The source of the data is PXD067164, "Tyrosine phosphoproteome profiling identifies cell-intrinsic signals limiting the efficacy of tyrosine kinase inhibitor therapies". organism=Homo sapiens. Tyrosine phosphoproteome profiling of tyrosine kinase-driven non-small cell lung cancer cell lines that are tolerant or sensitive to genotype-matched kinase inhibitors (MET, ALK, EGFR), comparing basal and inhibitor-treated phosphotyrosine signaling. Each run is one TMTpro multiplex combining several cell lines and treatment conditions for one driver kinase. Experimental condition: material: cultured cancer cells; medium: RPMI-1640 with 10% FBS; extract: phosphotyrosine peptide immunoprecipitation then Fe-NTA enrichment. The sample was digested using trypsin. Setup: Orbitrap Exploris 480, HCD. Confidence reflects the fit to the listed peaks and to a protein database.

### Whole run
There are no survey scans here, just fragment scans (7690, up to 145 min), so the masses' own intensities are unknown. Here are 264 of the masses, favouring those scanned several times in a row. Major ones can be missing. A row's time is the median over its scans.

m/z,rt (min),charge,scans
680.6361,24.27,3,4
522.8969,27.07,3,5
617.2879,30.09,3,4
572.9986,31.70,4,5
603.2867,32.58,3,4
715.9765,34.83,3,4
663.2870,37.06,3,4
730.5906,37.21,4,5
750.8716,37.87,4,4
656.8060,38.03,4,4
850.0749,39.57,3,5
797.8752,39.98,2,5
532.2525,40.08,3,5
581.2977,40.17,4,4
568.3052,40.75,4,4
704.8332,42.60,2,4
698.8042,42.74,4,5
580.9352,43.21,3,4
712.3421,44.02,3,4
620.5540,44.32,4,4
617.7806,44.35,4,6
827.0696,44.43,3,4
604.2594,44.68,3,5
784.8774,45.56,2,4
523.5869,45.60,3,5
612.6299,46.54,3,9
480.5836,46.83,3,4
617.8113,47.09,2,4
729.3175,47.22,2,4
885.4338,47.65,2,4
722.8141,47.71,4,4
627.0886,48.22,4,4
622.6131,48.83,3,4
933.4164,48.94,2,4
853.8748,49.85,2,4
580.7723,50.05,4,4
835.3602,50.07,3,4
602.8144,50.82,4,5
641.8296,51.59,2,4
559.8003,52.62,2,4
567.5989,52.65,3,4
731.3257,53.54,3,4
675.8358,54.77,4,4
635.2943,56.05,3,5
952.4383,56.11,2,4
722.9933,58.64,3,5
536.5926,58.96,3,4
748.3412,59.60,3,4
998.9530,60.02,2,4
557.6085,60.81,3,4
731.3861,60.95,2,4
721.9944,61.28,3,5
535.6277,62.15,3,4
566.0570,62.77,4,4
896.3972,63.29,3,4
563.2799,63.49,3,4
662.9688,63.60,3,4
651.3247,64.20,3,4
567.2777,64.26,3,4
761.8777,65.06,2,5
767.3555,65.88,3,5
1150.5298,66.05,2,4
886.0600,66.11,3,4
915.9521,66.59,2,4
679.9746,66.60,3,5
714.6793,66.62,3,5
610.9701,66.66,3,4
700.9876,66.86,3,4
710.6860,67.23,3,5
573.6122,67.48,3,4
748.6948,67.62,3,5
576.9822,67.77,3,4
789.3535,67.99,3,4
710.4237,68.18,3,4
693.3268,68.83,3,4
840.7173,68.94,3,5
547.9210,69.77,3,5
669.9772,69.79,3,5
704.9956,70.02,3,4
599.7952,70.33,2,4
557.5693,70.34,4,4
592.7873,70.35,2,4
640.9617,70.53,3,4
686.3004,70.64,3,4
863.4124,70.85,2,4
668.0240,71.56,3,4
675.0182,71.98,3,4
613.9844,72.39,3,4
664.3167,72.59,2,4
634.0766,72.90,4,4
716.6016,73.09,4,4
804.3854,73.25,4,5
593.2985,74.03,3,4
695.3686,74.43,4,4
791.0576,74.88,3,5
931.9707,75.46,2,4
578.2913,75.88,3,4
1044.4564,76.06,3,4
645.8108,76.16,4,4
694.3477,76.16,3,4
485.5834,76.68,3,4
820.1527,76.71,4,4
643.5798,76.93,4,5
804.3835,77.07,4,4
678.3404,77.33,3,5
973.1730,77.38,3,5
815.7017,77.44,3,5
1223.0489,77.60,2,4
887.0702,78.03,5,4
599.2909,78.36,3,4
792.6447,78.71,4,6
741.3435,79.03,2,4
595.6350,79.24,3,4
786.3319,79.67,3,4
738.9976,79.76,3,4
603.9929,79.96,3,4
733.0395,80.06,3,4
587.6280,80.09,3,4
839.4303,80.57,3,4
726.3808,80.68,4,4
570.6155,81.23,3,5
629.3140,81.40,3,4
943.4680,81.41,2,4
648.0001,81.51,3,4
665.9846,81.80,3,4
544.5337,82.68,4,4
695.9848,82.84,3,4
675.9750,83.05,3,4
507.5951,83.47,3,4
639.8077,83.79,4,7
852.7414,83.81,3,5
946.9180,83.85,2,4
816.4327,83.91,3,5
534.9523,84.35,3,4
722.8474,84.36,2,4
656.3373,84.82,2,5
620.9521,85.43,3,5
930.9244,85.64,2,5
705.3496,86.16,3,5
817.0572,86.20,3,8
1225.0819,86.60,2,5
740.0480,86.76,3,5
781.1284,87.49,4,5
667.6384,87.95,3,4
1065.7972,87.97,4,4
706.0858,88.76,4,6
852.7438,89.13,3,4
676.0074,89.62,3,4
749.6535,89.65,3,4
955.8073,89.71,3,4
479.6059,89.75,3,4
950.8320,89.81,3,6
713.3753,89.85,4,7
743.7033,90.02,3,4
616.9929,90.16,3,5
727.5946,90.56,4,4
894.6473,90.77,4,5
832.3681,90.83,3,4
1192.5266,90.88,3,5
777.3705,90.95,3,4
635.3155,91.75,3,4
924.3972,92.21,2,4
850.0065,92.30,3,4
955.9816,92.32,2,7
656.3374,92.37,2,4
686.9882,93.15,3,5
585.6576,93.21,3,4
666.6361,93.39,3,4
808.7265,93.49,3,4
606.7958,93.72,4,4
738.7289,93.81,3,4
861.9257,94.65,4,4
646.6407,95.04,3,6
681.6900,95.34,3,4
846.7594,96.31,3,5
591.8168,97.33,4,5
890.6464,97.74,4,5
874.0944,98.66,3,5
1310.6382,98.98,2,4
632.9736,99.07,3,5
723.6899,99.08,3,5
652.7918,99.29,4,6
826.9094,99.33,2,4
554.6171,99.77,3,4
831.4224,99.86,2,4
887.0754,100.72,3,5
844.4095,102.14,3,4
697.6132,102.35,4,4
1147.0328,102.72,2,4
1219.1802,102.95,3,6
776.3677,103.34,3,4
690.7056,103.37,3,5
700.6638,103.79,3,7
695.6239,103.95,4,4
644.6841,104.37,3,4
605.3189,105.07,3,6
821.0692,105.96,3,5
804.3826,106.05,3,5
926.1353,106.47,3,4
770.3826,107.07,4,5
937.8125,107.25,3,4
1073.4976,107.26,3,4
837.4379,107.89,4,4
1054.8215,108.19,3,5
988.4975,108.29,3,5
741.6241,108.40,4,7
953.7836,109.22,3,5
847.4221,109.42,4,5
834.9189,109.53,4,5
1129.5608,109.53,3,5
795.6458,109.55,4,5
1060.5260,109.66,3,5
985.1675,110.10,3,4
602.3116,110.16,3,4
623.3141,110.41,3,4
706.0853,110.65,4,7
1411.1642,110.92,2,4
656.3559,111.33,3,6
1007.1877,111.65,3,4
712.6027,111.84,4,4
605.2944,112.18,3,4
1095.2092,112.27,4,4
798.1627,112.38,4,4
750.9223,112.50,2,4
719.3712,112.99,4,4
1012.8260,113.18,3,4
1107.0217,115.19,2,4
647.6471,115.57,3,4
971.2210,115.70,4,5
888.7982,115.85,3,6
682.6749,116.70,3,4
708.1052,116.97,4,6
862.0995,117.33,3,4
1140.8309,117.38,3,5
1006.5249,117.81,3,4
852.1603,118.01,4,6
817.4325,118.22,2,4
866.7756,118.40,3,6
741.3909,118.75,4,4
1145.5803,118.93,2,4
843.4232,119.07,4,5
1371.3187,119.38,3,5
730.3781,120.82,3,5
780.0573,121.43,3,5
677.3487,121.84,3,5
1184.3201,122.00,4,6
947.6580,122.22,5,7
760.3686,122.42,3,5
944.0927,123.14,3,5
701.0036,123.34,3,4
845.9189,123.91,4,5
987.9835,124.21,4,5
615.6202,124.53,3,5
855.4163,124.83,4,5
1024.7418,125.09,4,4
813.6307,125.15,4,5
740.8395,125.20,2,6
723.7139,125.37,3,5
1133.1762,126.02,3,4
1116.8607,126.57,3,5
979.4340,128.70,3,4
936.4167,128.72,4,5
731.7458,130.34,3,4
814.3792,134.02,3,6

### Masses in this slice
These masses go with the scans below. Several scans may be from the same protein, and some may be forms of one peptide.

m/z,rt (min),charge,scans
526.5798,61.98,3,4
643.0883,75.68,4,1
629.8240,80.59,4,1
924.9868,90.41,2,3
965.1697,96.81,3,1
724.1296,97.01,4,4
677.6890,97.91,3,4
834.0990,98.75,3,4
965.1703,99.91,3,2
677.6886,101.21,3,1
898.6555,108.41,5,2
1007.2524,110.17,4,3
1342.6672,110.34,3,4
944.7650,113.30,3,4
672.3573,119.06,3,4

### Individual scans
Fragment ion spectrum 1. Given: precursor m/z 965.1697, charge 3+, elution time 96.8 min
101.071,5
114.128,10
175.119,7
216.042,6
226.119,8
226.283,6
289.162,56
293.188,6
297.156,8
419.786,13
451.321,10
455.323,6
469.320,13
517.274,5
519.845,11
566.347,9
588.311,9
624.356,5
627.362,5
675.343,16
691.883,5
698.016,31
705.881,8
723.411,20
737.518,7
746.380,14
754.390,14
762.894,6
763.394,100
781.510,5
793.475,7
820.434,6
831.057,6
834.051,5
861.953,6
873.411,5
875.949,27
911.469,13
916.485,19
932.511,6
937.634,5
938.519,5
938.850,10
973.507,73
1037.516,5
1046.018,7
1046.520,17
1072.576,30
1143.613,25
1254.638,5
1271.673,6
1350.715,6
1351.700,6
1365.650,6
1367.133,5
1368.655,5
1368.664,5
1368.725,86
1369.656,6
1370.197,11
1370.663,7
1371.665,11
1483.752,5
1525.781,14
Assignment: (tmtpro)-K(tmtpro)TVTY(ph)EDPQAVGGLASALDNR
Confidence in the match: 0.99
Also possible: none
Peak annotations: {"b7++": 763.39, "y14": 1368.73, "y10": 973.51, "y2": 289.16, "y11": 1072.58, "b9++": 875.95, "y12": 1143.61, "y9": 916.49, "y6": 675.34, "b7-H2O++": 754.39, "b7": 1525.78, "y7": 746.38, "b2++": 419.79, "b3++": 469.32, "b10++": 911.47, "b4++": 519.85, "y5": 588.31, "int. PQA": 297.16, "b6++": 705.88, "int. PQ": 226.12, "y1": 175.12, "b1": 737.52, "y13": 1271.67, "y14-H2O": 1350.72, "p-H3PO4+++": 932.51, "y14-NH3": 1351.70, "immonium Y(ph)": 216.04, "y4": 517.27, "y15": 1483.75, "b3": 937.63, "y13-NH3": 1254.64, "immonium Q": 101.07}

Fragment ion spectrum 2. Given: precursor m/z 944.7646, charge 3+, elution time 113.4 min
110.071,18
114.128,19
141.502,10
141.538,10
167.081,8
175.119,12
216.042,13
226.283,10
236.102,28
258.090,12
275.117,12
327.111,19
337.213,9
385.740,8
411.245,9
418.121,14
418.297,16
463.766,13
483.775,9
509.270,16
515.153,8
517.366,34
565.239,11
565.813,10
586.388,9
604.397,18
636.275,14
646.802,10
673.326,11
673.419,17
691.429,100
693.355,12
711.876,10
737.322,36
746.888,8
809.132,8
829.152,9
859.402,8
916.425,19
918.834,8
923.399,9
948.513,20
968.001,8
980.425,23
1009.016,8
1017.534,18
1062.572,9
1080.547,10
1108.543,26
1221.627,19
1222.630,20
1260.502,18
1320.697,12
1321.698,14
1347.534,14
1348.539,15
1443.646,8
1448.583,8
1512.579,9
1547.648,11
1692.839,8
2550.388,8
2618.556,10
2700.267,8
Assignment: (tmtpro)-LVSSPC(cam)C(cam)IVTSTY(ph)GWTANM(ox)ER
Confidence in the match: 0.75
Also possible: (tmtpro)-LVSSPC(cam)C(cam)IVTST(ph)YGWTANM(ox)ER [0.10]; (tmtpro)-LVSSPC(cam)C(cam)IVTS(ph)TYGWTANM(ox)ER [0.10]
The peaks do not settle the modification site.
Peak annotations (best match): {"b4": 691.43, "y6": 737.32, "b2": 517.37, "b7": 1108.54, "y8": 980.43, "b8 13C": 1222.63, "b6": 948.51, "b8": 1221.63, "y8-CH4SO": 916.43, "y10-CH4SO": 1260.50, "b3": 604.40, "b4-H2O": 673.42, "b1": 418.30, "y11-CH4SO 13C": 1348.54, "y11-CH4SO": 1347.53, "int. PC(cam)C(cam)": 418.12, "b9 13C": 1321.70, "y5": 636.28, "immonium Y(ph)": 216.04, "b9": 1320.70, "y1": 175.12, "int. PC(cam)": 258.09, "y6-CH4SO": 673.33, "y13-CH4SO": 1547.65, "y4": 565.24, "a7": 1080.55, "y12": 1512.58, "b3-H2O": 586.39, "y7": 923.40, "y12-CH4SO": 1448.58, "y7-CH4SO": 859.40}

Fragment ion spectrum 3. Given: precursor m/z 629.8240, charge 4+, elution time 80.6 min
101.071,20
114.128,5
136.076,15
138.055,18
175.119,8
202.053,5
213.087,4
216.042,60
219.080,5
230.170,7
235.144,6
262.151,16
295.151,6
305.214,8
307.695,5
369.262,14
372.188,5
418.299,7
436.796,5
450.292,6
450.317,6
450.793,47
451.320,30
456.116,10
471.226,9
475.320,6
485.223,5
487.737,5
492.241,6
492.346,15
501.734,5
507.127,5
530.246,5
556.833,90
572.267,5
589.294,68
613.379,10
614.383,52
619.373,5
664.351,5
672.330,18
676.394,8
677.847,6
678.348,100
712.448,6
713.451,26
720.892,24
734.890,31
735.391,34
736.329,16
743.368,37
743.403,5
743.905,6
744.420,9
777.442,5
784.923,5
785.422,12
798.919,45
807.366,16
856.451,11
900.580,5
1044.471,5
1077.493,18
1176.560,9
Assignment: (tmtpro)-K(tmtpro)YPDY(ph)IQIAM(ox)PTESR
Confidence in the match: 0.99
Also possible: none
Peak annotations: {"b5++": 678.35, "b4++": 556.83, "y5": 589.29, "immonium Y(ph)": 216.04, "b2++": 450.79, "b7++": 798.92, "y7-CH4SO": 743.37, "b6++ 13C": 735.39, "b6++": 734.89, "immonium Q": 101.07, "y6-CH4SO": 672.33, "y6": 736.33, "y7": 807.37, "y2": 262.15, "immonium Y": 136.08, "b1++": 369.26, "y8-CH4SO": 856.45, "int. PDY(ph)": 456.12, "y1": 175.12, "whole tag": 305.21, "y5++": 295.15, "y4": 492.24, "int. AM(ox)": 219.08, "b2": 900.58, "y5-NH3": 572.27, "int. PD": 213.09}

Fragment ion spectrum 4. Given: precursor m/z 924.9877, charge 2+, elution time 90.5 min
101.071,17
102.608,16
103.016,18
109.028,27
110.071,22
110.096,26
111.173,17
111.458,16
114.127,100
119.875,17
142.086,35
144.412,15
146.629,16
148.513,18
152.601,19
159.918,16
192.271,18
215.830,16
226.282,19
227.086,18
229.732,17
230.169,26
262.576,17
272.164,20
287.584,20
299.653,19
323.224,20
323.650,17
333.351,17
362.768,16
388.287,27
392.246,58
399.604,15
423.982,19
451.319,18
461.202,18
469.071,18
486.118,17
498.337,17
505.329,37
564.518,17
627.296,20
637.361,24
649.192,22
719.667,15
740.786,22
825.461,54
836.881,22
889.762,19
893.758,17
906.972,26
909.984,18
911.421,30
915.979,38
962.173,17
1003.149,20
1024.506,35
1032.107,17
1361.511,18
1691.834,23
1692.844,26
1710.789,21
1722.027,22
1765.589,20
Assignment: (tmtpro)-SIYY(ph)ITGESK(tmtpro)
Confidence in the match: 0.55
Also possible: (tmtpro)-SIY(ph)YITGESK(tmtpro) [0.45]
The peaks do not settle the modification site.
Peak annotations (best match): {"b1": 392.25, "y5": 825.46, "p-H2O++": 915.98, "b2": 505.33, "b5": 1024.51, "b4": 911.42, "y1": 451.32}

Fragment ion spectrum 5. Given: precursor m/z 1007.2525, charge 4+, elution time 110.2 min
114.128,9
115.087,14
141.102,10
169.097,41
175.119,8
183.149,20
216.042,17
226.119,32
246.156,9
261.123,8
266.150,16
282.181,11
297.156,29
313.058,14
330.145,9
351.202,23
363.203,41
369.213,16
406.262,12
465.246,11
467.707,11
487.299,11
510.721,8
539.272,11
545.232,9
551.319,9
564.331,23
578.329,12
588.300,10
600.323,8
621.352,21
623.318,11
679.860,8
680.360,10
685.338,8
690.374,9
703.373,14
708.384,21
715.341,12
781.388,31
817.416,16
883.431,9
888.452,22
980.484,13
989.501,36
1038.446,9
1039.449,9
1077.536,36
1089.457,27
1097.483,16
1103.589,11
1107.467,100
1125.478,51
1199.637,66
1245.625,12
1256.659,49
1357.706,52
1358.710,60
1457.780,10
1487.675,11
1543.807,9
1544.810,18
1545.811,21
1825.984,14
Assignment: (tmtpro)-TSAGSY(ph)SSPPPAPYSAPQAPALSVTGPITANSEQIAR
Confidence in the match: 0.99
Also possible: none
Peak annotations: {"b8-H2O": 1107.47, "y11": 1199.64, "y13 13C": 1358.71, "y13": 1357.71, "b8": 1125.48, "y12": 1256.66, "int. PPPA": 363.20, "int. PA": 169.10, "y9": 989.50, "int. PQ": 226.12, "int. APQ": 297.16, "b3": 564.33, "y8": 888.45, "b5": 708.38, "b4": 621.35, "immonium Y(ph)": 216.04, "a8": 1097.48, "int. PALS": 369.21, "int. PPA": 266.15, "y7": 817.42, "y6": 703.37, "int. PQAPAL": 578.33, "b1": 406.26, "int. PAL": 282.18, "y4": 487.30, "int. PQAPA": 465.25, "int. PPPAPY": 623.32, "b12": 1487.68, "int. PA-CO": 141.10, "y2": 246.16, "y15": 1543.81, "b7 13C": 1039.45, "b5-H2O": 690.37, "b7": 1038.45, "y1": 175.12, "y11++": 600.32, "int. PY": 261.12}

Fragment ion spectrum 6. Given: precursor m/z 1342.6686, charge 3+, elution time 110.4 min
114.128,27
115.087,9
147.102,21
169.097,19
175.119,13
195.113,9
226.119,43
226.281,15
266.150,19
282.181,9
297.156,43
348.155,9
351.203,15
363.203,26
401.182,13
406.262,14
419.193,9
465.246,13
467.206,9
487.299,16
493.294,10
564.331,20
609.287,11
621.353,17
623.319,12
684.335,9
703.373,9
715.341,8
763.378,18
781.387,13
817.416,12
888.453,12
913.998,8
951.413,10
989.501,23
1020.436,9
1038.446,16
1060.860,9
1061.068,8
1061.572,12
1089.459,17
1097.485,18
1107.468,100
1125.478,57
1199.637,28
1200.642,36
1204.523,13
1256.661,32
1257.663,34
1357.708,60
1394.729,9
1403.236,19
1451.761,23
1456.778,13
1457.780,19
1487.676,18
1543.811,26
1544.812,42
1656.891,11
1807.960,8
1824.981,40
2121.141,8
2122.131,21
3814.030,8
Same neutral mass as scan 5, at another charge and at about the same time. Recurring here: scan 5's y6, y7, y8, y9, y11, y12, y13 and y15.
Assignment: (tmtpro)-TSAGSY(ph)SSPPPAPYSAPQAPALSVTGPITANSEQIAR
Confidence in the match: 0.98
Also possible: none
Peak annotations: {"b8-H2O": 1107.47, "y13": 1357.71, "b8": 1125.48, "int. PQ": 226.12, "int. APQ": 297.16, "y15 13C": 1544.81, "y18": 1824.98, "y11 13C": 1200.64, "y12 13C": 1257.66, "y12": 1256.66, "y11": 1199.64, "int. PPPA": 363.20, "y15": 1543.81, "y9": 989.50, "y21 13C": 2122.13, "b3": 564.33, "y14 13C": 1457.78, "int. PPA": 266.15, "int. PA": 169.10, "a8": 1097.49, "b12": 1487.68, "b4": 621.35, "b7": 1038.45, "y4": 487.30, "b1": 406.26, "y14": 1456.78, "y1": 175.12, "int. PQAPA": 465.25, "b9-H2O": 1204.52, "y21++ 13C": 1061.57, "int. PPPAPY": 623.32, "y8": 888.45, "y7": 817.42, "y16": 1656.89, "b6": 951.41, "b2": 493.29, "y6": 703.37, "int. APYS": 419.19, "int. PYS": 348.16, "int. PP": 195.11, "b7-H2O": 1020.44, "int. PAL": 282.18, "y18-NH3": 1807.96, "y21": 2121.14, "y21++": 1061.07}

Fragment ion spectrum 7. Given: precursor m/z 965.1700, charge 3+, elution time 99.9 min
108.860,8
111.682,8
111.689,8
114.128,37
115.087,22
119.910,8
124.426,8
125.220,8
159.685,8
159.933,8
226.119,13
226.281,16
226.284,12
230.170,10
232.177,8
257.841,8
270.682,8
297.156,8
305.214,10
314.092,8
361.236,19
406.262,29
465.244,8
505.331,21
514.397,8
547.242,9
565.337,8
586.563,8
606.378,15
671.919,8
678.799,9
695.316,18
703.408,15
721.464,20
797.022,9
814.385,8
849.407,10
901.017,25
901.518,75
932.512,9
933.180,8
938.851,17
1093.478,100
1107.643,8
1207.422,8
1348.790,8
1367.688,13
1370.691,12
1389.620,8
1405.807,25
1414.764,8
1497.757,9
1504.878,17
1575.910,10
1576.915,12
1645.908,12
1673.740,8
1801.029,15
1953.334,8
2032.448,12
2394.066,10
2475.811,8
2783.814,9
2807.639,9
Assignment: (tmtpro)-TVTY(ph)EDPQAVGGLASALDNRK(tmtpro)
Confidence in the match: 0.99
Also possible: none
Peak annotations: {"b6": 1093.48, "b1": 406.26, "y11": 1405.81, "y15++": 901.02, "b2": 505.33, "y3": 721.46, "y3++": 361.24, "y12": 1504.88, "b3": 606.38, "y11++": 703.41, "y15": 1801.03, "y13 13C": 1576.92, "y13": 1575.91, "whole tag": 305.21, "b4": 849.41, "p-H3PO4+++": 932.51, "int. PQA": 297.16, "y10": 1348.79, "y7": 1107.64, "b9": 1389.62}

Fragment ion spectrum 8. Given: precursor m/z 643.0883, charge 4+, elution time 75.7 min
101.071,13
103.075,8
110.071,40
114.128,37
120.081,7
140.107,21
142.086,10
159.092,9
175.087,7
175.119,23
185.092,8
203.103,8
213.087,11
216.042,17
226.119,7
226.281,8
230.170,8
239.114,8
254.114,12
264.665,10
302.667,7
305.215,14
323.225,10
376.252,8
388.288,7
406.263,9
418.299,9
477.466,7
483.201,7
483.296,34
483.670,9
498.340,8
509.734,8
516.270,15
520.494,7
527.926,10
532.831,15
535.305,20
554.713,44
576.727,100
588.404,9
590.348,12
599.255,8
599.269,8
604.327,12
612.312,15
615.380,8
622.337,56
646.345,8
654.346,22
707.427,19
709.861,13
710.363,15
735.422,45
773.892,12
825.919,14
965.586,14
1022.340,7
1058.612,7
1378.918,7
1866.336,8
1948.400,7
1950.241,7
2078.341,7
Assignment: (tmtpro)-TESLPSSQQY(ph)VPFGGK(tmtpro)R
Confidence in the match: 0.99
Also possible: none
Peak annotations: {"b3": 622.34, "b4": 735.42, "y6++": 483.30, "y1": 175.12, "y8++": 654.35, "b2": 535.31, "a4": 707.43, "immonium Y(ph)": 216.04, "y13+++": 612.31, "y7++": 532.83, "y9-NH3++ 13C": 710.36, "y11++": 825.92, "whole tag": 305.22, "y6": 965.59, "immonium Q": 101.07, "y9-NH3++": 709.86, "y10-NH3++": 773.89, "b3-H2O": 604.33, "b1": 406.26, "immonium F": 120.08}

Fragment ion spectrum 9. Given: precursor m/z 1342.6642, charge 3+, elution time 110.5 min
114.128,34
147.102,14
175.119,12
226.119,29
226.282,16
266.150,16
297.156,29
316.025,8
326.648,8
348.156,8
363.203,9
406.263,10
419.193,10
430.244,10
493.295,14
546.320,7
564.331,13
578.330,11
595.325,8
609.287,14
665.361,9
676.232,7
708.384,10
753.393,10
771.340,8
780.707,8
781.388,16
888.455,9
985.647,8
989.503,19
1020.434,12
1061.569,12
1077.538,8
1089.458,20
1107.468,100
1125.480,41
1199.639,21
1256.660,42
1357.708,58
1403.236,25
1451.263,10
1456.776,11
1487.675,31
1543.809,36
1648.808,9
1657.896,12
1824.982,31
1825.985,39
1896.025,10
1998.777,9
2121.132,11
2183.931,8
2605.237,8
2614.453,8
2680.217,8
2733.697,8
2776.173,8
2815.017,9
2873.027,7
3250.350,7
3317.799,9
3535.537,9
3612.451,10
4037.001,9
Same neutral mass as scan 5, at another charge and at about the same time. The peaks in common include that scan's b12, y1, y8, y9, y11, y12, y13 and y15.
Assignment: (tmtpro)-TSAGSY(ph)SSPPPAPYSAPQAPALSVTGPITANSEQIAR
Confidence in the match: 0.90
Also possible: none
Peak annotations: {"b8-H2O": 1107.47, "y13": 1357.71, "y12": 1256.66, "b8": 1125.48, "y18 13C": 1825.99, "y15": 1543.81, "y18": 1824.98, "b12": 1487.68, "int. PQ": 226.12, "int. APQ": 297.16, "y11": 1199.64, "y9": 989.50, "int. PPA": 266.15, "b2": 493.30, "b3": 564.33, "b7-H2O": 1020.43, "y1": 175.12, "y21": 2121.13, "y14": 1456.78, "int. PQAPAL": 578.33, "y29++": 1451.26, "y19": 1896.03, "b5": 708.38, "b1": 406.26, "int. APYS": 419.19, "y8": 888.46, "int. PPPA": 363.20, "int. PYS": 348.16, "b3-H2O": 546.32}

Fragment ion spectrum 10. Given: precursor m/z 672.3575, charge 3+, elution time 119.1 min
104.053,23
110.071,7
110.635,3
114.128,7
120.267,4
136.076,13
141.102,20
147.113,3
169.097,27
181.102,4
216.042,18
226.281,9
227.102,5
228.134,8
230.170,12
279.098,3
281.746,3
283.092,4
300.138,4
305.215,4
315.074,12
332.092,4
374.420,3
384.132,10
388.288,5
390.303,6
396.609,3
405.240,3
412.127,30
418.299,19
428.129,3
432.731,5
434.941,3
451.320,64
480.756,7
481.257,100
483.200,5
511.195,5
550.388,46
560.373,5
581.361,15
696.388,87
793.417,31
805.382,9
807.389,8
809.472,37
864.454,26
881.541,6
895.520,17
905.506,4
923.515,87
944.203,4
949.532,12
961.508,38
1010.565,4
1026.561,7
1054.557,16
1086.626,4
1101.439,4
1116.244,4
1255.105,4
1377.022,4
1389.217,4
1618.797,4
Assignment: (tmtpro)-LYDLNMPAY(ph)VK(tmtpro)
Confidence in the match: 0.99
Also possible: none
Peak annotations: {"y5++": 481.26, "b5": 923.52, "b3": 696.39, "y1": 451.32, "y2": 550.39, "y5": 961.51, "b4": 809.47, "y3": 793.42, "int. PAY(ph)": 412.13, "int. PA": 169.10, "y4": 864.45, "immonium M": 104.05, "int. PA-CO": 141.10, "b1": 418.30, "immonium Y(ph)": 216.04, "a5": 895.52, "b6": 1054.56, "b2": 581.36, "immonium Y": 136.08, "int. AY(ph)": 315.07, "int. LN": 228.13, "a6": 1026.56, "a1": 390.30, "int. PAY(ph)V": 511.20, "y4++": 432.73, "whole tag": 305.22, "int. MPA": 300.14, "b5-H2O": 905.51, "int. YD": 279.10}

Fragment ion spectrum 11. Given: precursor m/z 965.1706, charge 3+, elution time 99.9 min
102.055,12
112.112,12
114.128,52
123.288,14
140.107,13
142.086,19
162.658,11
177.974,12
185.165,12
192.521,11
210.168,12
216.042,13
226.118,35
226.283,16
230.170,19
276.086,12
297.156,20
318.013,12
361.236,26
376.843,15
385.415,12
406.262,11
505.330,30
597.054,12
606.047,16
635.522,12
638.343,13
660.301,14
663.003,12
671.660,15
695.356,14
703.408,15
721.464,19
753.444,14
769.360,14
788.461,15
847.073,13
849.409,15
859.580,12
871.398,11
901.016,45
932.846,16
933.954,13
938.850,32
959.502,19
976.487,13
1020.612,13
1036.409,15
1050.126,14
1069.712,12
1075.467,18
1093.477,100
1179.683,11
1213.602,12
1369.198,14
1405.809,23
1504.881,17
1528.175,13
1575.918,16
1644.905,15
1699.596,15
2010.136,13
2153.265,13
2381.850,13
Same precursor as scan 7 and at about the same time. The peaks in common include scan 7's b6, y3, y3++, y11, y11++, y12, y13 and y15++.
Assignment: (tmtpro)-TVTY(ph)EDPQAVGGLASALDNRK(tmtpro)
Confidence in the match: 0.90
Also possible: none
Peak annotations: {"b6": 1093.48, "y15++": 901.02, "b2": 505.33, "y3++": 361.24, "y11": 1405.81, "int. PQA": 297.16, "y3": 721.46, "p-NH3+++": 959.50, "b6-H2O": 1075.47, "y12": 1504.88, "y13": 1575.92, "y11++": 703.41, "y13++": 788.46, "b4": 849.41, "immonium Y(ph)": 216.04, "y6": 1020.61, "immonium E": 102.06, "b1": 406.26}

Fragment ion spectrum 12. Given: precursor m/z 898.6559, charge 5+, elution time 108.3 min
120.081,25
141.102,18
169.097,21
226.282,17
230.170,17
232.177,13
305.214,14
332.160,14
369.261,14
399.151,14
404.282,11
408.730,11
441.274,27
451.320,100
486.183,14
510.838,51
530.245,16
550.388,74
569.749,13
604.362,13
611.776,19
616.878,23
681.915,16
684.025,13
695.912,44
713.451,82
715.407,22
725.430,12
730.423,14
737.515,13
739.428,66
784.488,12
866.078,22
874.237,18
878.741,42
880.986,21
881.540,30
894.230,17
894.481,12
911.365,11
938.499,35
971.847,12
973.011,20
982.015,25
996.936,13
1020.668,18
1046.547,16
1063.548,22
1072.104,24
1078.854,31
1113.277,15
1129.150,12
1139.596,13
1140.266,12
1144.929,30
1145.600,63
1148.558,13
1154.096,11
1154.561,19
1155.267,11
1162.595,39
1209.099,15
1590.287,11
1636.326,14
Assignment: (tmtpro)-K(tmtpro)PSVPDSASPADDSFVDPGERLY(ph)DLNM(ox)PAYVK(tmtpro)
Confidence in the match: 0.98
Also possible: none
Peak annotations: {"y1": 451.32, "y3": 713.45, "y2": 550.39, "b9++": 739.43, "b4++": 510.84, "b8++": 695.91, "b17++": 1162.60, "b13++": 938.50, "b24+++": 1078.85, "y5": 881.54, "y5++": 441.27, "immonium F": 120.08, "b14++": 982.02, "b6++": 616.88, "int. PA": 169.10, "b12++": 880.99, "b14-H2O++": 973.01, "b26+++": 1154.56, "b4": 1020.67, "int. PA-CO": 141.10, "b15-H2O++": 1046.55, "int. PADD": 399.15, "b1++": 369.26, "b9-H2O++": 730.42, "whole tag": 305.21, "int. PADDS": 486.18, "int. PAY": 332.16, "b1": 737.52, "y4": 784.49}

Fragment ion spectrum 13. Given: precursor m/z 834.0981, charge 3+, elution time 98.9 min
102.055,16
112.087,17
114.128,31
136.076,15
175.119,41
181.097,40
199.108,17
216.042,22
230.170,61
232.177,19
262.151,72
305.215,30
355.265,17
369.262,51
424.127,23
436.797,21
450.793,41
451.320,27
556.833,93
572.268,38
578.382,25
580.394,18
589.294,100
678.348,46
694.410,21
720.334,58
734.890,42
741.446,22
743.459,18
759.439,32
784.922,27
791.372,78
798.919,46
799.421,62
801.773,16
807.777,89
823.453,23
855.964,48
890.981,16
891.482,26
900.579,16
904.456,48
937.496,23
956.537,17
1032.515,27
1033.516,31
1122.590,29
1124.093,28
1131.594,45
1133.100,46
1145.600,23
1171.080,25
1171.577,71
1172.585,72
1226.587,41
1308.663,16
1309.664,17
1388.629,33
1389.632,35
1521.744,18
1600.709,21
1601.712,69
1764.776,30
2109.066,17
Against scan 3, this peptide measures about 15.99 Da lighter. The peaks in common include that scan's b2++, b4++, b5++, b6++, b7++, y1, y2 and y5. Shifted by that mass: scan 3's y6 to 720.33, y7 to 791.37.
Assignment: (tmtpro)-K(tmtpro)YPDY(ph)IQIAMPTESR
Confidence in the match: 0.99
Also possible: none
Peak annotations: {"y5": 589.29, "b4++": 556.83, "y7": 791.37, "y2": 262.15, "b7++ 13C": 799.42, "y6": 720.33, "b1++": 369.26, "y8": 904.46, "b5++": 678.35, "b7++": 798.92, "b6++": 734.89, "b2++": 450.79, "y1": 175.12, "y5-NH3": 572.27, "y11 13C": 1389.63, "y11": 1388.63, "y9 13C": 1033.52, "whole tag": 305.22, "y9": 1032.52, "b9++ 13C": 891.48, "y10": 1145.60, "immonium Y(ph)": 216.04, "y13": 1600.71, "immonium R-NH3": 112.09, "immonium E": 102.06, "b2": 900.58, "b9++": 890.98, "immonium Y": 136.08}

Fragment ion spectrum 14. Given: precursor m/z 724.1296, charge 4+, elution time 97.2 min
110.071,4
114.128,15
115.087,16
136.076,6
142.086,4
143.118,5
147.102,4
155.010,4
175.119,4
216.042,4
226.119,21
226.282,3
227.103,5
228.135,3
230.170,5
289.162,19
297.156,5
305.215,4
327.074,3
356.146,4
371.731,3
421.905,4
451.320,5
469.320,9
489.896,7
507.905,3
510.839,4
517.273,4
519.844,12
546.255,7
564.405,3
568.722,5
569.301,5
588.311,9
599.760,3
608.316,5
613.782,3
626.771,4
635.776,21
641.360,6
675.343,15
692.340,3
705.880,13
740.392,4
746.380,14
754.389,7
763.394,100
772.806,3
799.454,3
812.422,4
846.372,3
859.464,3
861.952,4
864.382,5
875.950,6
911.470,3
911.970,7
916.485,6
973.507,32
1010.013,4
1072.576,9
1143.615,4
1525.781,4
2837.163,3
The same neutral mass as scan 1, at another charge and at about the same time. Recurring here: that scan's y4, y5, y6, y7, y9, y10, y11 and y12.
Assignment: (tmtpro)-K(tmtpro)TVTY(ph)EDPQAVGGLASALDNR
Confidence in the match: 0.99
Also possible: none
Peak annotations: {"b7++": 763.39, "y10": 973.51, "int. PQ": 226.12, "y2": 289.16, "y6": 675.34, "y7": 746.38, "b6++": 705.88, "b4++": 519.84, "b3++": 469.32, "y11": 1072.58, "y5": 588.31, "b7-H2O++": 754.39, "b9++": 875.95, "y9": 916.49, "immonium Y": 136.08, "b5++": 641.36, "int. PQA": 297.16, "y1": 175.12, "y4": 517.27, "b7": 1525.78, "b4-H2O++": 510.84, "y12": 1143.62, "whole tag": 305.22, "immonium Y(ph)": 216.04, "int. AVG": 228.14, "y8": 859.46, "b10++": 911.47}

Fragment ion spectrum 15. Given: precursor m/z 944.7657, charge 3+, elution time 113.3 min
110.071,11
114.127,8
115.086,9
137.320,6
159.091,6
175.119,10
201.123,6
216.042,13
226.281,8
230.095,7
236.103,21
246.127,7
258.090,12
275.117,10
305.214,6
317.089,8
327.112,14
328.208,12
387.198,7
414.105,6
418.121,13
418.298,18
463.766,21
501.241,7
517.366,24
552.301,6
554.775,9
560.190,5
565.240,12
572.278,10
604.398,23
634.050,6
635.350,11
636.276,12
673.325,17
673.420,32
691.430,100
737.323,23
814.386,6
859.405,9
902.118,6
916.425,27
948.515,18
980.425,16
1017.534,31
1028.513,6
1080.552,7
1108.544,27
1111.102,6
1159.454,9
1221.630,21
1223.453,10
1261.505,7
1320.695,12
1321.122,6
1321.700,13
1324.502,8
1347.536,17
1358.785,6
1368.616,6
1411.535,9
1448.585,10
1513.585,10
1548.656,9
Assignment: (tmtpro)-LVSSPC(cam)C(cam)IVTSTY(ph)GWTANM(ox)ER
Confidence in the match: 0.99
Also possible: none
Peak annotations: {"b4": 691.43, "b4-H2O": 673.42, "y8-CH4SO": 916.43, "b7": 1108.54, "b2": 517.37, "b3": 604.40, "y6": 737.32, "b8": 1221.63, "b6": 948.52, "b1": 418.30, "y11-CH4SO": 1347.54, "y6-CH4SO": 673.33, "y8": 980.43, "b9 13C": 1321.70, "immonium Y(ph)": 216.04, "int. PC(cam)C(cam)": 418.12, "y5": 636.28, "y4": 565.24, "int. PC(cam)": 258.09, "b9": 1320.70, "y12-CH4SO": 1448.59, "y1": 175.12, "y9": 1223.45, "y5-CH4SO": 572.28, "y11": 1411.54, "y7-CH4SO": 859.41, "y9-CH4SO": 1159.45, "y10": 1324.50, "y4-CH4SO": 501.24, "a7": 1080.55, "y3-CH4SO": 387.20, "int. PC(cam)-CO": 230.10, "immonium W": 159.09, "int. VT": 201.12, "whole tag": 305.21}

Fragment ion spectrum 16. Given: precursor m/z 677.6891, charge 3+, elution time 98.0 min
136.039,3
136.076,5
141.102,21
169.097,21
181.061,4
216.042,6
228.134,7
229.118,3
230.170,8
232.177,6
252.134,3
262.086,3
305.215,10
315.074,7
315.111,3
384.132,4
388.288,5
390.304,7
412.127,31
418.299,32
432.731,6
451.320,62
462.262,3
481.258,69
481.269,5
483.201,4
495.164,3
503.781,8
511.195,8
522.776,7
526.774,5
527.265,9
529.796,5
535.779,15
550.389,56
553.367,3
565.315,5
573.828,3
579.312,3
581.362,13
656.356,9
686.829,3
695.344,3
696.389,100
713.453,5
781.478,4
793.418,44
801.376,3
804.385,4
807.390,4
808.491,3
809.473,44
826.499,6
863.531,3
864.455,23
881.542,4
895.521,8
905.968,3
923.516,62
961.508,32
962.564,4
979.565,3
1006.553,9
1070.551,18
Relative to scan 10, the neutral mass is about 15.99 Da heavier. The peaks in common include scan 10's b5, y1, y2, y3, y4, y4++, y5 and y5++. Shifted by that mass: scan 10's b6 to 1070.55.
Assignment: (tmtpro)-LYDLNM(ox)PAY(ph)VK(tmtpro)
Confidence in the match: 0.99
Also possible: none
Peak annotations: {"b3": 696.39, "y5++": 481.26, "y1": 451.32, "b5": 923.52, "y2": 550.39, "y3": 793.42, "b4": 809.47, "y5": 961.51, "b1": 418.30, "int. PAY(ph)": 412.13, "y4": 864.46, "int. PA-CO": 141.10, "int. PA": 169.10, "b6": 1070.55, "b2": 581.36, "whole tag": 305.22, "p-CH4SO+++": 656.36, "b6-CH4SO": 1006.55, "a5": 895.52, "int. PAY(ph)V": 511.20, "int. AY(ph)": 315.07, "a1": 390.30, "int. LN": 228.13, "immonium Y(ph)": 216.04, "y4++": 432.73, "immonium Y": 136.08, "a4": 781.48, "y10++": 807.39, "int. NM(ox)": 262.09, "int. DL": 229.12, "a2": 553.37}

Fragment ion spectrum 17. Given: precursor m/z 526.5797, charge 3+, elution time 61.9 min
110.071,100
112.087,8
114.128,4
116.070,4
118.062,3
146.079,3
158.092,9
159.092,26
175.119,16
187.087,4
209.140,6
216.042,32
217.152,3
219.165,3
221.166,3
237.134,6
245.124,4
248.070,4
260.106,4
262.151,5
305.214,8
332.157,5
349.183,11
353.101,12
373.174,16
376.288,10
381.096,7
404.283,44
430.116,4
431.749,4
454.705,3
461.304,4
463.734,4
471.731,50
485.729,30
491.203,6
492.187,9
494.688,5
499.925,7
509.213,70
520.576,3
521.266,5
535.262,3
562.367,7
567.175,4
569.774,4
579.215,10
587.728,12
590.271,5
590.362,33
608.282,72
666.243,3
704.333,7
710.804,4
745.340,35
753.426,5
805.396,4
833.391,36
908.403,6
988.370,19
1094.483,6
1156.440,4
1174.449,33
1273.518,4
Assignment: (tmtpro)-VWY(ph)HVC(cam)SSR
Confidence in the match: 0.99
Also possible: none
Peak annotations: {"immonium H": 110.07, "y5": 608.28, "y4": 509.21, "b1": 404.28, "b3": 833.39, "y6": 745.34, "y8": 1174.45, "b2": 590.36, "immonium Y(ph)": 216.04, "b4++": 485.73, "immonium W": 159.09, "y7": 988.37, "y1": 175.12, "y6++": 373.17, "y8++": 587.73, "int. Y(ph)H-CO": 353.10, "y3": 349.18, "y8-NH3++": 579.22, "a1": 376.29, "y4-NH3": 492.19, "y1-NH3": 158.09, "whole tag": 305.21, "immonium R-NH3": 112.09, "a2": 562.37, "int. Y(ph)H": 381.10, "int. HV-CO": 209.14, "int. HV": 237.13, "y4-H2O": 491.20, "y7++": 494.69, "y5-H2O": 590.27, "y2": 262.15, "y3-NH3": 332.16, "y2-NH3": 245.12, "int. VC(cam)": 260.11, "int. WY(ph)H": 567.18, "a3": 805.40, "y8-H2O": 1156.44, "int. C(cam)S": 248.07, "int. WY(ph)": 430.12, "p-H2O+++": 520.58, "b5++": 535.26, "int. WY(ph)HV": 666.24}

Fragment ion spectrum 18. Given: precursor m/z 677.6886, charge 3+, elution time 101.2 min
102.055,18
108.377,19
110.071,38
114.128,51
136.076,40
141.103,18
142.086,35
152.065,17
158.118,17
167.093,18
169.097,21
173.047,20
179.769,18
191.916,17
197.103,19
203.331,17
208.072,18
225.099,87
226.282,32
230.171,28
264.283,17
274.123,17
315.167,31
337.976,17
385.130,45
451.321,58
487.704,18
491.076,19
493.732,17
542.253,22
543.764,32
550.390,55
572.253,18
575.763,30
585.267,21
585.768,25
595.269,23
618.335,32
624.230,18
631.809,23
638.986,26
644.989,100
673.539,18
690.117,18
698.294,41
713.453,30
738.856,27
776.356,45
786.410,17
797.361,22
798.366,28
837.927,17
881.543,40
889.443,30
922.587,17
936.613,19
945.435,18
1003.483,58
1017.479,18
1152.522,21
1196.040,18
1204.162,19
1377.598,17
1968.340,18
Compared with scan 12, this peptide measures about 2458.20 Da lighter. Recurring here: scan 12's y1, y2, y3 and y5.
Assignment: (tmtpro)-LY(ph)DLNM(ox)PAYVK(tmtpro)
Confidence in the match: 0.99
Also possible: none
Peak annotations: {"b5": 1003.48, "y1": 451.32, "y2": 550.39, "b3": 776.36, "y5": 881.54, "immonium Y": 136.08, "b4": 889.44, "y3": 713.45}

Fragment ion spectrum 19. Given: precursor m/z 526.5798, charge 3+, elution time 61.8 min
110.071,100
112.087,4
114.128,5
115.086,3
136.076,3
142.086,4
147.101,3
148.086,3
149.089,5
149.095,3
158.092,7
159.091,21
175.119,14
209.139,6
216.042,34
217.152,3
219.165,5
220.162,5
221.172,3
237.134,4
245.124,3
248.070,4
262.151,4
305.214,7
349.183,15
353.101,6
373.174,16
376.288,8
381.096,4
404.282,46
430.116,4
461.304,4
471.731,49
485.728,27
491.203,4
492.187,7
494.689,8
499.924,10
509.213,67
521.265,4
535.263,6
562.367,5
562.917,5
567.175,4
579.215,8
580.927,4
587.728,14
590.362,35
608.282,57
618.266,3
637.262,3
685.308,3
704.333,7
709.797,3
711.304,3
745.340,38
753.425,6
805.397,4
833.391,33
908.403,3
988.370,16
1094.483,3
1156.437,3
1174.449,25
The same precursor as scan 17 and at about the same time. Shared peaks include that scan's y4, y5, y6, y6++, y7, y7++, y8 and y8++.
Assignment: (tmtpro)-VWY(ph)HVC(cam)SSR
Confidence in the match: 0.99
Also possible: none
Peak annotations: {"immonium H": 110.07, "y4": 509.21, "y5": 608.28, "b1": 404.28, "y6": 745.34, "b2": 590.36, "immonium Y(ph)": 216.04, "b3": 833.39, "b4++": 485.73, "y8": 1174.45, "immonium W": 159.09, "y6++": 373.17, "y7": 988.37, "y3": 349.18, "y8++": 587.73, "y1": 175.12, "a1": 376.29, "y7++": 494.69, "y8-NH3++": 579.22, "y1-NH3": 158.09, "y4-NH3": 492.19, "whole tag": 305.21, "int. Y(ph)H-CO": 353.10, "int. HV-CO": 209.14, "b5++": 535.26, "a2": 562.37, "immonium R-NH3": 112.09, "int. WY(ph)H": 567.18, "int. C(cam)S": 248.07, "int. HV": 237.13, "int. WY(ph)": 430.12, "y4-H2O": 491.20, "y2": 262.15, "a3": 805.40, "int. Y(ph)H": 381.10, "y8-H2O": 1156.44, "y2-NH3": 245.12, "immonium Y": 136.08}

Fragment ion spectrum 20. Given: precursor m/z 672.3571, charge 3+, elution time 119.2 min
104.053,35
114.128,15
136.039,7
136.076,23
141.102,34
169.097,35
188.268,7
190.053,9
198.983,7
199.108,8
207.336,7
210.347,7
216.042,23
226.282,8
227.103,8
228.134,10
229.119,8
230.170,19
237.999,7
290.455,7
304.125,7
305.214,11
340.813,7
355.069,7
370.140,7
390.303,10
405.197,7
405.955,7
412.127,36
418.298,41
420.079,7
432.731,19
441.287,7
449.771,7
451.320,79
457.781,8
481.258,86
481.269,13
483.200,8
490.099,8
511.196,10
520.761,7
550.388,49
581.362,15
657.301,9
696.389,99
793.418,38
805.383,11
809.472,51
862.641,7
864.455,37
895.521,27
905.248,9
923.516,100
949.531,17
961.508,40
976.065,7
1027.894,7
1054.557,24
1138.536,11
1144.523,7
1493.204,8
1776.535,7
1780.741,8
Same precursor as scan 10 and at about the same time. The peaks in common include scan 10's b6, y1, y2, y3, y4, y4++, y5 and y5++.
Assignment: (tmtpro)-LYDLNMPAY(ph)VK(tmtpro)
Confidence in the match: 0.99
Also possible: none
Peak annotations: {"b5": 923.52, "b3": 696.39, "y5++": 481.26, "y1": 451.32, "b4": 809.47, "y2": 550.39, "b1": 418.30, "y5": 961.51, "y3": 793.42, "y4": 864.46, "int. PAY(ph)": 412.13, "int. PA": 169.10, "immonium M": 104.05, "int. PA-CO": 141.10, "a5": 895.52, "b6": 1054.56, "immonium Y(ph)": 216.04, "immonium Y": 136.08, "y4++": 432.73, "b2": 581.36, "whole tag": 305.21, "a1": 390.30, "int. LN": 228.13, "int. PAY(ph)V": 511.20, "int. DL": 229.12}

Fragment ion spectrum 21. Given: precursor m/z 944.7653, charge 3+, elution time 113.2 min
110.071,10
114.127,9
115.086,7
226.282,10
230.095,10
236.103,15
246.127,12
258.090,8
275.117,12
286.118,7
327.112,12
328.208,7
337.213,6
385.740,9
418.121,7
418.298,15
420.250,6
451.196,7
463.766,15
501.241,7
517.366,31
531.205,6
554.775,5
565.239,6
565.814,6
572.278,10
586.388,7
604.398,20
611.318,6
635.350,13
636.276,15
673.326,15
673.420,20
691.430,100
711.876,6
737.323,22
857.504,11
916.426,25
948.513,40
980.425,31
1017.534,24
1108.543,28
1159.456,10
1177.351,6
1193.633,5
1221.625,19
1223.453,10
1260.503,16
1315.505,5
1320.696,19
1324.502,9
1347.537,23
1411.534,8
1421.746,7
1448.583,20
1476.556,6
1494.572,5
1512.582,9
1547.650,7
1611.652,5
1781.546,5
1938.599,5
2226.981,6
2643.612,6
Same precursor as scan 15 and at about the same time. The peaks in common include that scan's b9, y4, y5, y6, y8, y9, y10 and y11.
Assignment: (tmtpro)-LVSSPC(cam)C(cam)IVTSTY(ph)GWTANM(ox)ER
Confidence in the match: 0.99
Also possible: none
Peak annotations: {"b4": 691.43, "b6": 948.51, "y8": 980.43, "b2": 517.37, "b7": 1108.54, "y8-CH4SO": 916.43, "y11-CH4SO": 1347.54, "y6": 737.32, "y12-CH4SO": 1448.58, "b3": 604.40, "b4-H2O": 673.42, "b8": 1221.63, "b9": 1320.70, "y10-CH4SO": 1260.50, "y6-CH4SO": 673.33, "y5": 636.28, "b1": 418.30, "y9": 1223.45, "y5-CH4SO": 572.28, "y9-CH4SO": 1159.46, "int. PC(cam)-CO": 230.10, "y12": 1512.58, "y10": 1324.50, "y11": 1411.53, "int. PC(cam)": 258.09, "y13-CH4SO": 1547.65, "b10": 1421.75, "y3": 451.20, "int. PC(cam)C(cam)": 418.12, "b3-H2O": 586.39, "y4-CH4SO": 501.24, "y4": 565.24, "int. PC(cam)C(cam)I": 531.21, "y13": 1611.65, "a8": 1193.63, "y12-H2O": 1494.57}

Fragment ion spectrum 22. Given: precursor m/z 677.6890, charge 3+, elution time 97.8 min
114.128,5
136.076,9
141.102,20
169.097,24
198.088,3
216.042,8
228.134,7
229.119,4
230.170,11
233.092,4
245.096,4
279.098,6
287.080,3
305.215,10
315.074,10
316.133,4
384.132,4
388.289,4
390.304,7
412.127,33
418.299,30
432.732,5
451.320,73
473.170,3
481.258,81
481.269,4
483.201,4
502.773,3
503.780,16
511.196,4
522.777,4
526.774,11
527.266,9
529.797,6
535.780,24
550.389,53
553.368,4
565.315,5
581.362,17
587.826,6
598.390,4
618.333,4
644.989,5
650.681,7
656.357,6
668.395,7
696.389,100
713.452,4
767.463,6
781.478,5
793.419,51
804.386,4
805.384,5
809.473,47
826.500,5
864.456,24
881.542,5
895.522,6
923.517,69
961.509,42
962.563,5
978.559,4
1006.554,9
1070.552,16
The same precursor as scan 16 and at about the same time. The peaks in common include that scan's b6, y1, y2, y3, y4, y4++, y5 and y5++.
Assignment: (tmtpro)-LYDLNM(ox)PAY(ph)VK(tmtpro)
Confidence in the match: 0.99
Also possible: none
Peak annotations: {"b3": 696.39, "y5++": 481.26, "y1": 451.32, "b5": 923.52, "y2": 550.39, "y3": 793.42, "b4": 809.47, "y5": 961.51, "int. PAY(ph)": 412.13, "b1": 418.30, "y4": 864.46, "int. PA": 169.10, "int. PA-CO": 141.10, "b2": 581.36, "b6": 1070.55, "whole tag": 305.22, "int. AY(ph)": 315.07, "b6-CH4SO": 1006.55, "immonium Y": 136.08, "immonium Y(ph)": 216.04, "a1": 390.30, "a3": 668.40, "int. LN": 228.13, "int. YD": 279.10, "p-CH4SO+++": 656.36, "a5": 895.52, "a4": 781.48, "y4++": 432.73, "a2": 553.37, "int. PAY(ph)V": 511.20, "int. DL": 229.12, "int. M(ox)PA": 316.13, "int. M(ox)P": 245.10, "int. AY(ph)-CO": 287.08}

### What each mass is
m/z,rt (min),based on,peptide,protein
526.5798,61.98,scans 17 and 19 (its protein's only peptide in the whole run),(tmtpro)-VWY(ph)HVC(cam)SSR,DDX1 (rests on one peptide)
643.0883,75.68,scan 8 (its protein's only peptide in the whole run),(tmtpro)-TESLPSSQQY(ph)VPFGGK(tmtpro)R,TIAM1 (rests on one peptide)
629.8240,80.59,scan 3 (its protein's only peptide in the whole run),(tmtpro)-K(tmtpro)YPDY(ph)IQIAM(ox)PTESR,SGMS2 (rests on one peptide)
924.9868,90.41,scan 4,(tmtpro)-SIYY(ph)ITGESK(tmtpro) (site uncertain),HSP90AB1 (or a close relative)
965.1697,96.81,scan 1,(tmtpro)-K(tmtpro)TVTY(ph)EDPQAVGGLASALDNR,TOM1L2
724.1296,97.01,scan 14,(tmtpro)-K(tmtpro)TVTY(ph)EDPQAVGGLASALDNR,TOM1L2
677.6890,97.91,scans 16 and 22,(tmtpro)-LYDLNM(ox)PAY(ph)VK(tmtpro),NCK1
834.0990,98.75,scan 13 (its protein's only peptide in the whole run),(tmtpro)-K(tmtpro)YPDY(ph)IQIAMPTESR,SGMS2 (rests on one peptide)
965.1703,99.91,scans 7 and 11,(tmtpro)-TVTY(ph)EDPQAVGGLASALDNRK(tmtpro),TOM1L2
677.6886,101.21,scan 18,(tmtpro)-LY(ph)DLNM(ox)PAYVK(tmtpro),NCK1
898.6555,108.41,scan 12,(tmtpro)-K(tmtpro)PSVPDSASPADDSFVDPGERLY(ph)DLNM(ox)PAYVK(tmtpro),NCK1
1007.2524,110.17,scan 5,(tmtpro)-TSAGSY(ph)SSPPPAPYSAPQAPALSVTGPITANSEQIAR,TOM1L2
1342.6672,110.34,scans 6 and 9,(tmtpro)-TSAGSY(ph)SSPPPAPYSAPQAPALSVTGPITANSEQIAR,TOM1L2
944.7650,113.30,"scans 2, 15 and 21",(tmtpro)-LVSSPC(cam)C(cam)IVTSTY(ph)GWTANM(ox)ER,HSP90AB1
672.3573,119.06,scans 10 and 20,(tmtpro)-LYDLNMPAY(ph)VK(tmtpro),NCK1

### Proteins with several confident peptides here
- Scans 1, 5, 6, 7, 9, 11 and 14: 3 peptides of TOM1-like protein 2 (TOM1L2, Q6ZVM7). These scans cover residues 187-223 and 400-421 of its 507 residues.
- Scans 2, 4, 15 and 21: 2 peptides of Heat shock protein HSP 90-beta (HSP90AB1, P08238). These scans cover residues 482-491 and 584-604 of its 724 residues. 1 of the peptides could also come from a close relative.
- Scans 10, 12, 16, 18, 20 and 22: 2 peptides of SH2/SH3 adapter protein NCK1 (NCK1, P16333). These scans cover residues 83-114 of its 377 residues.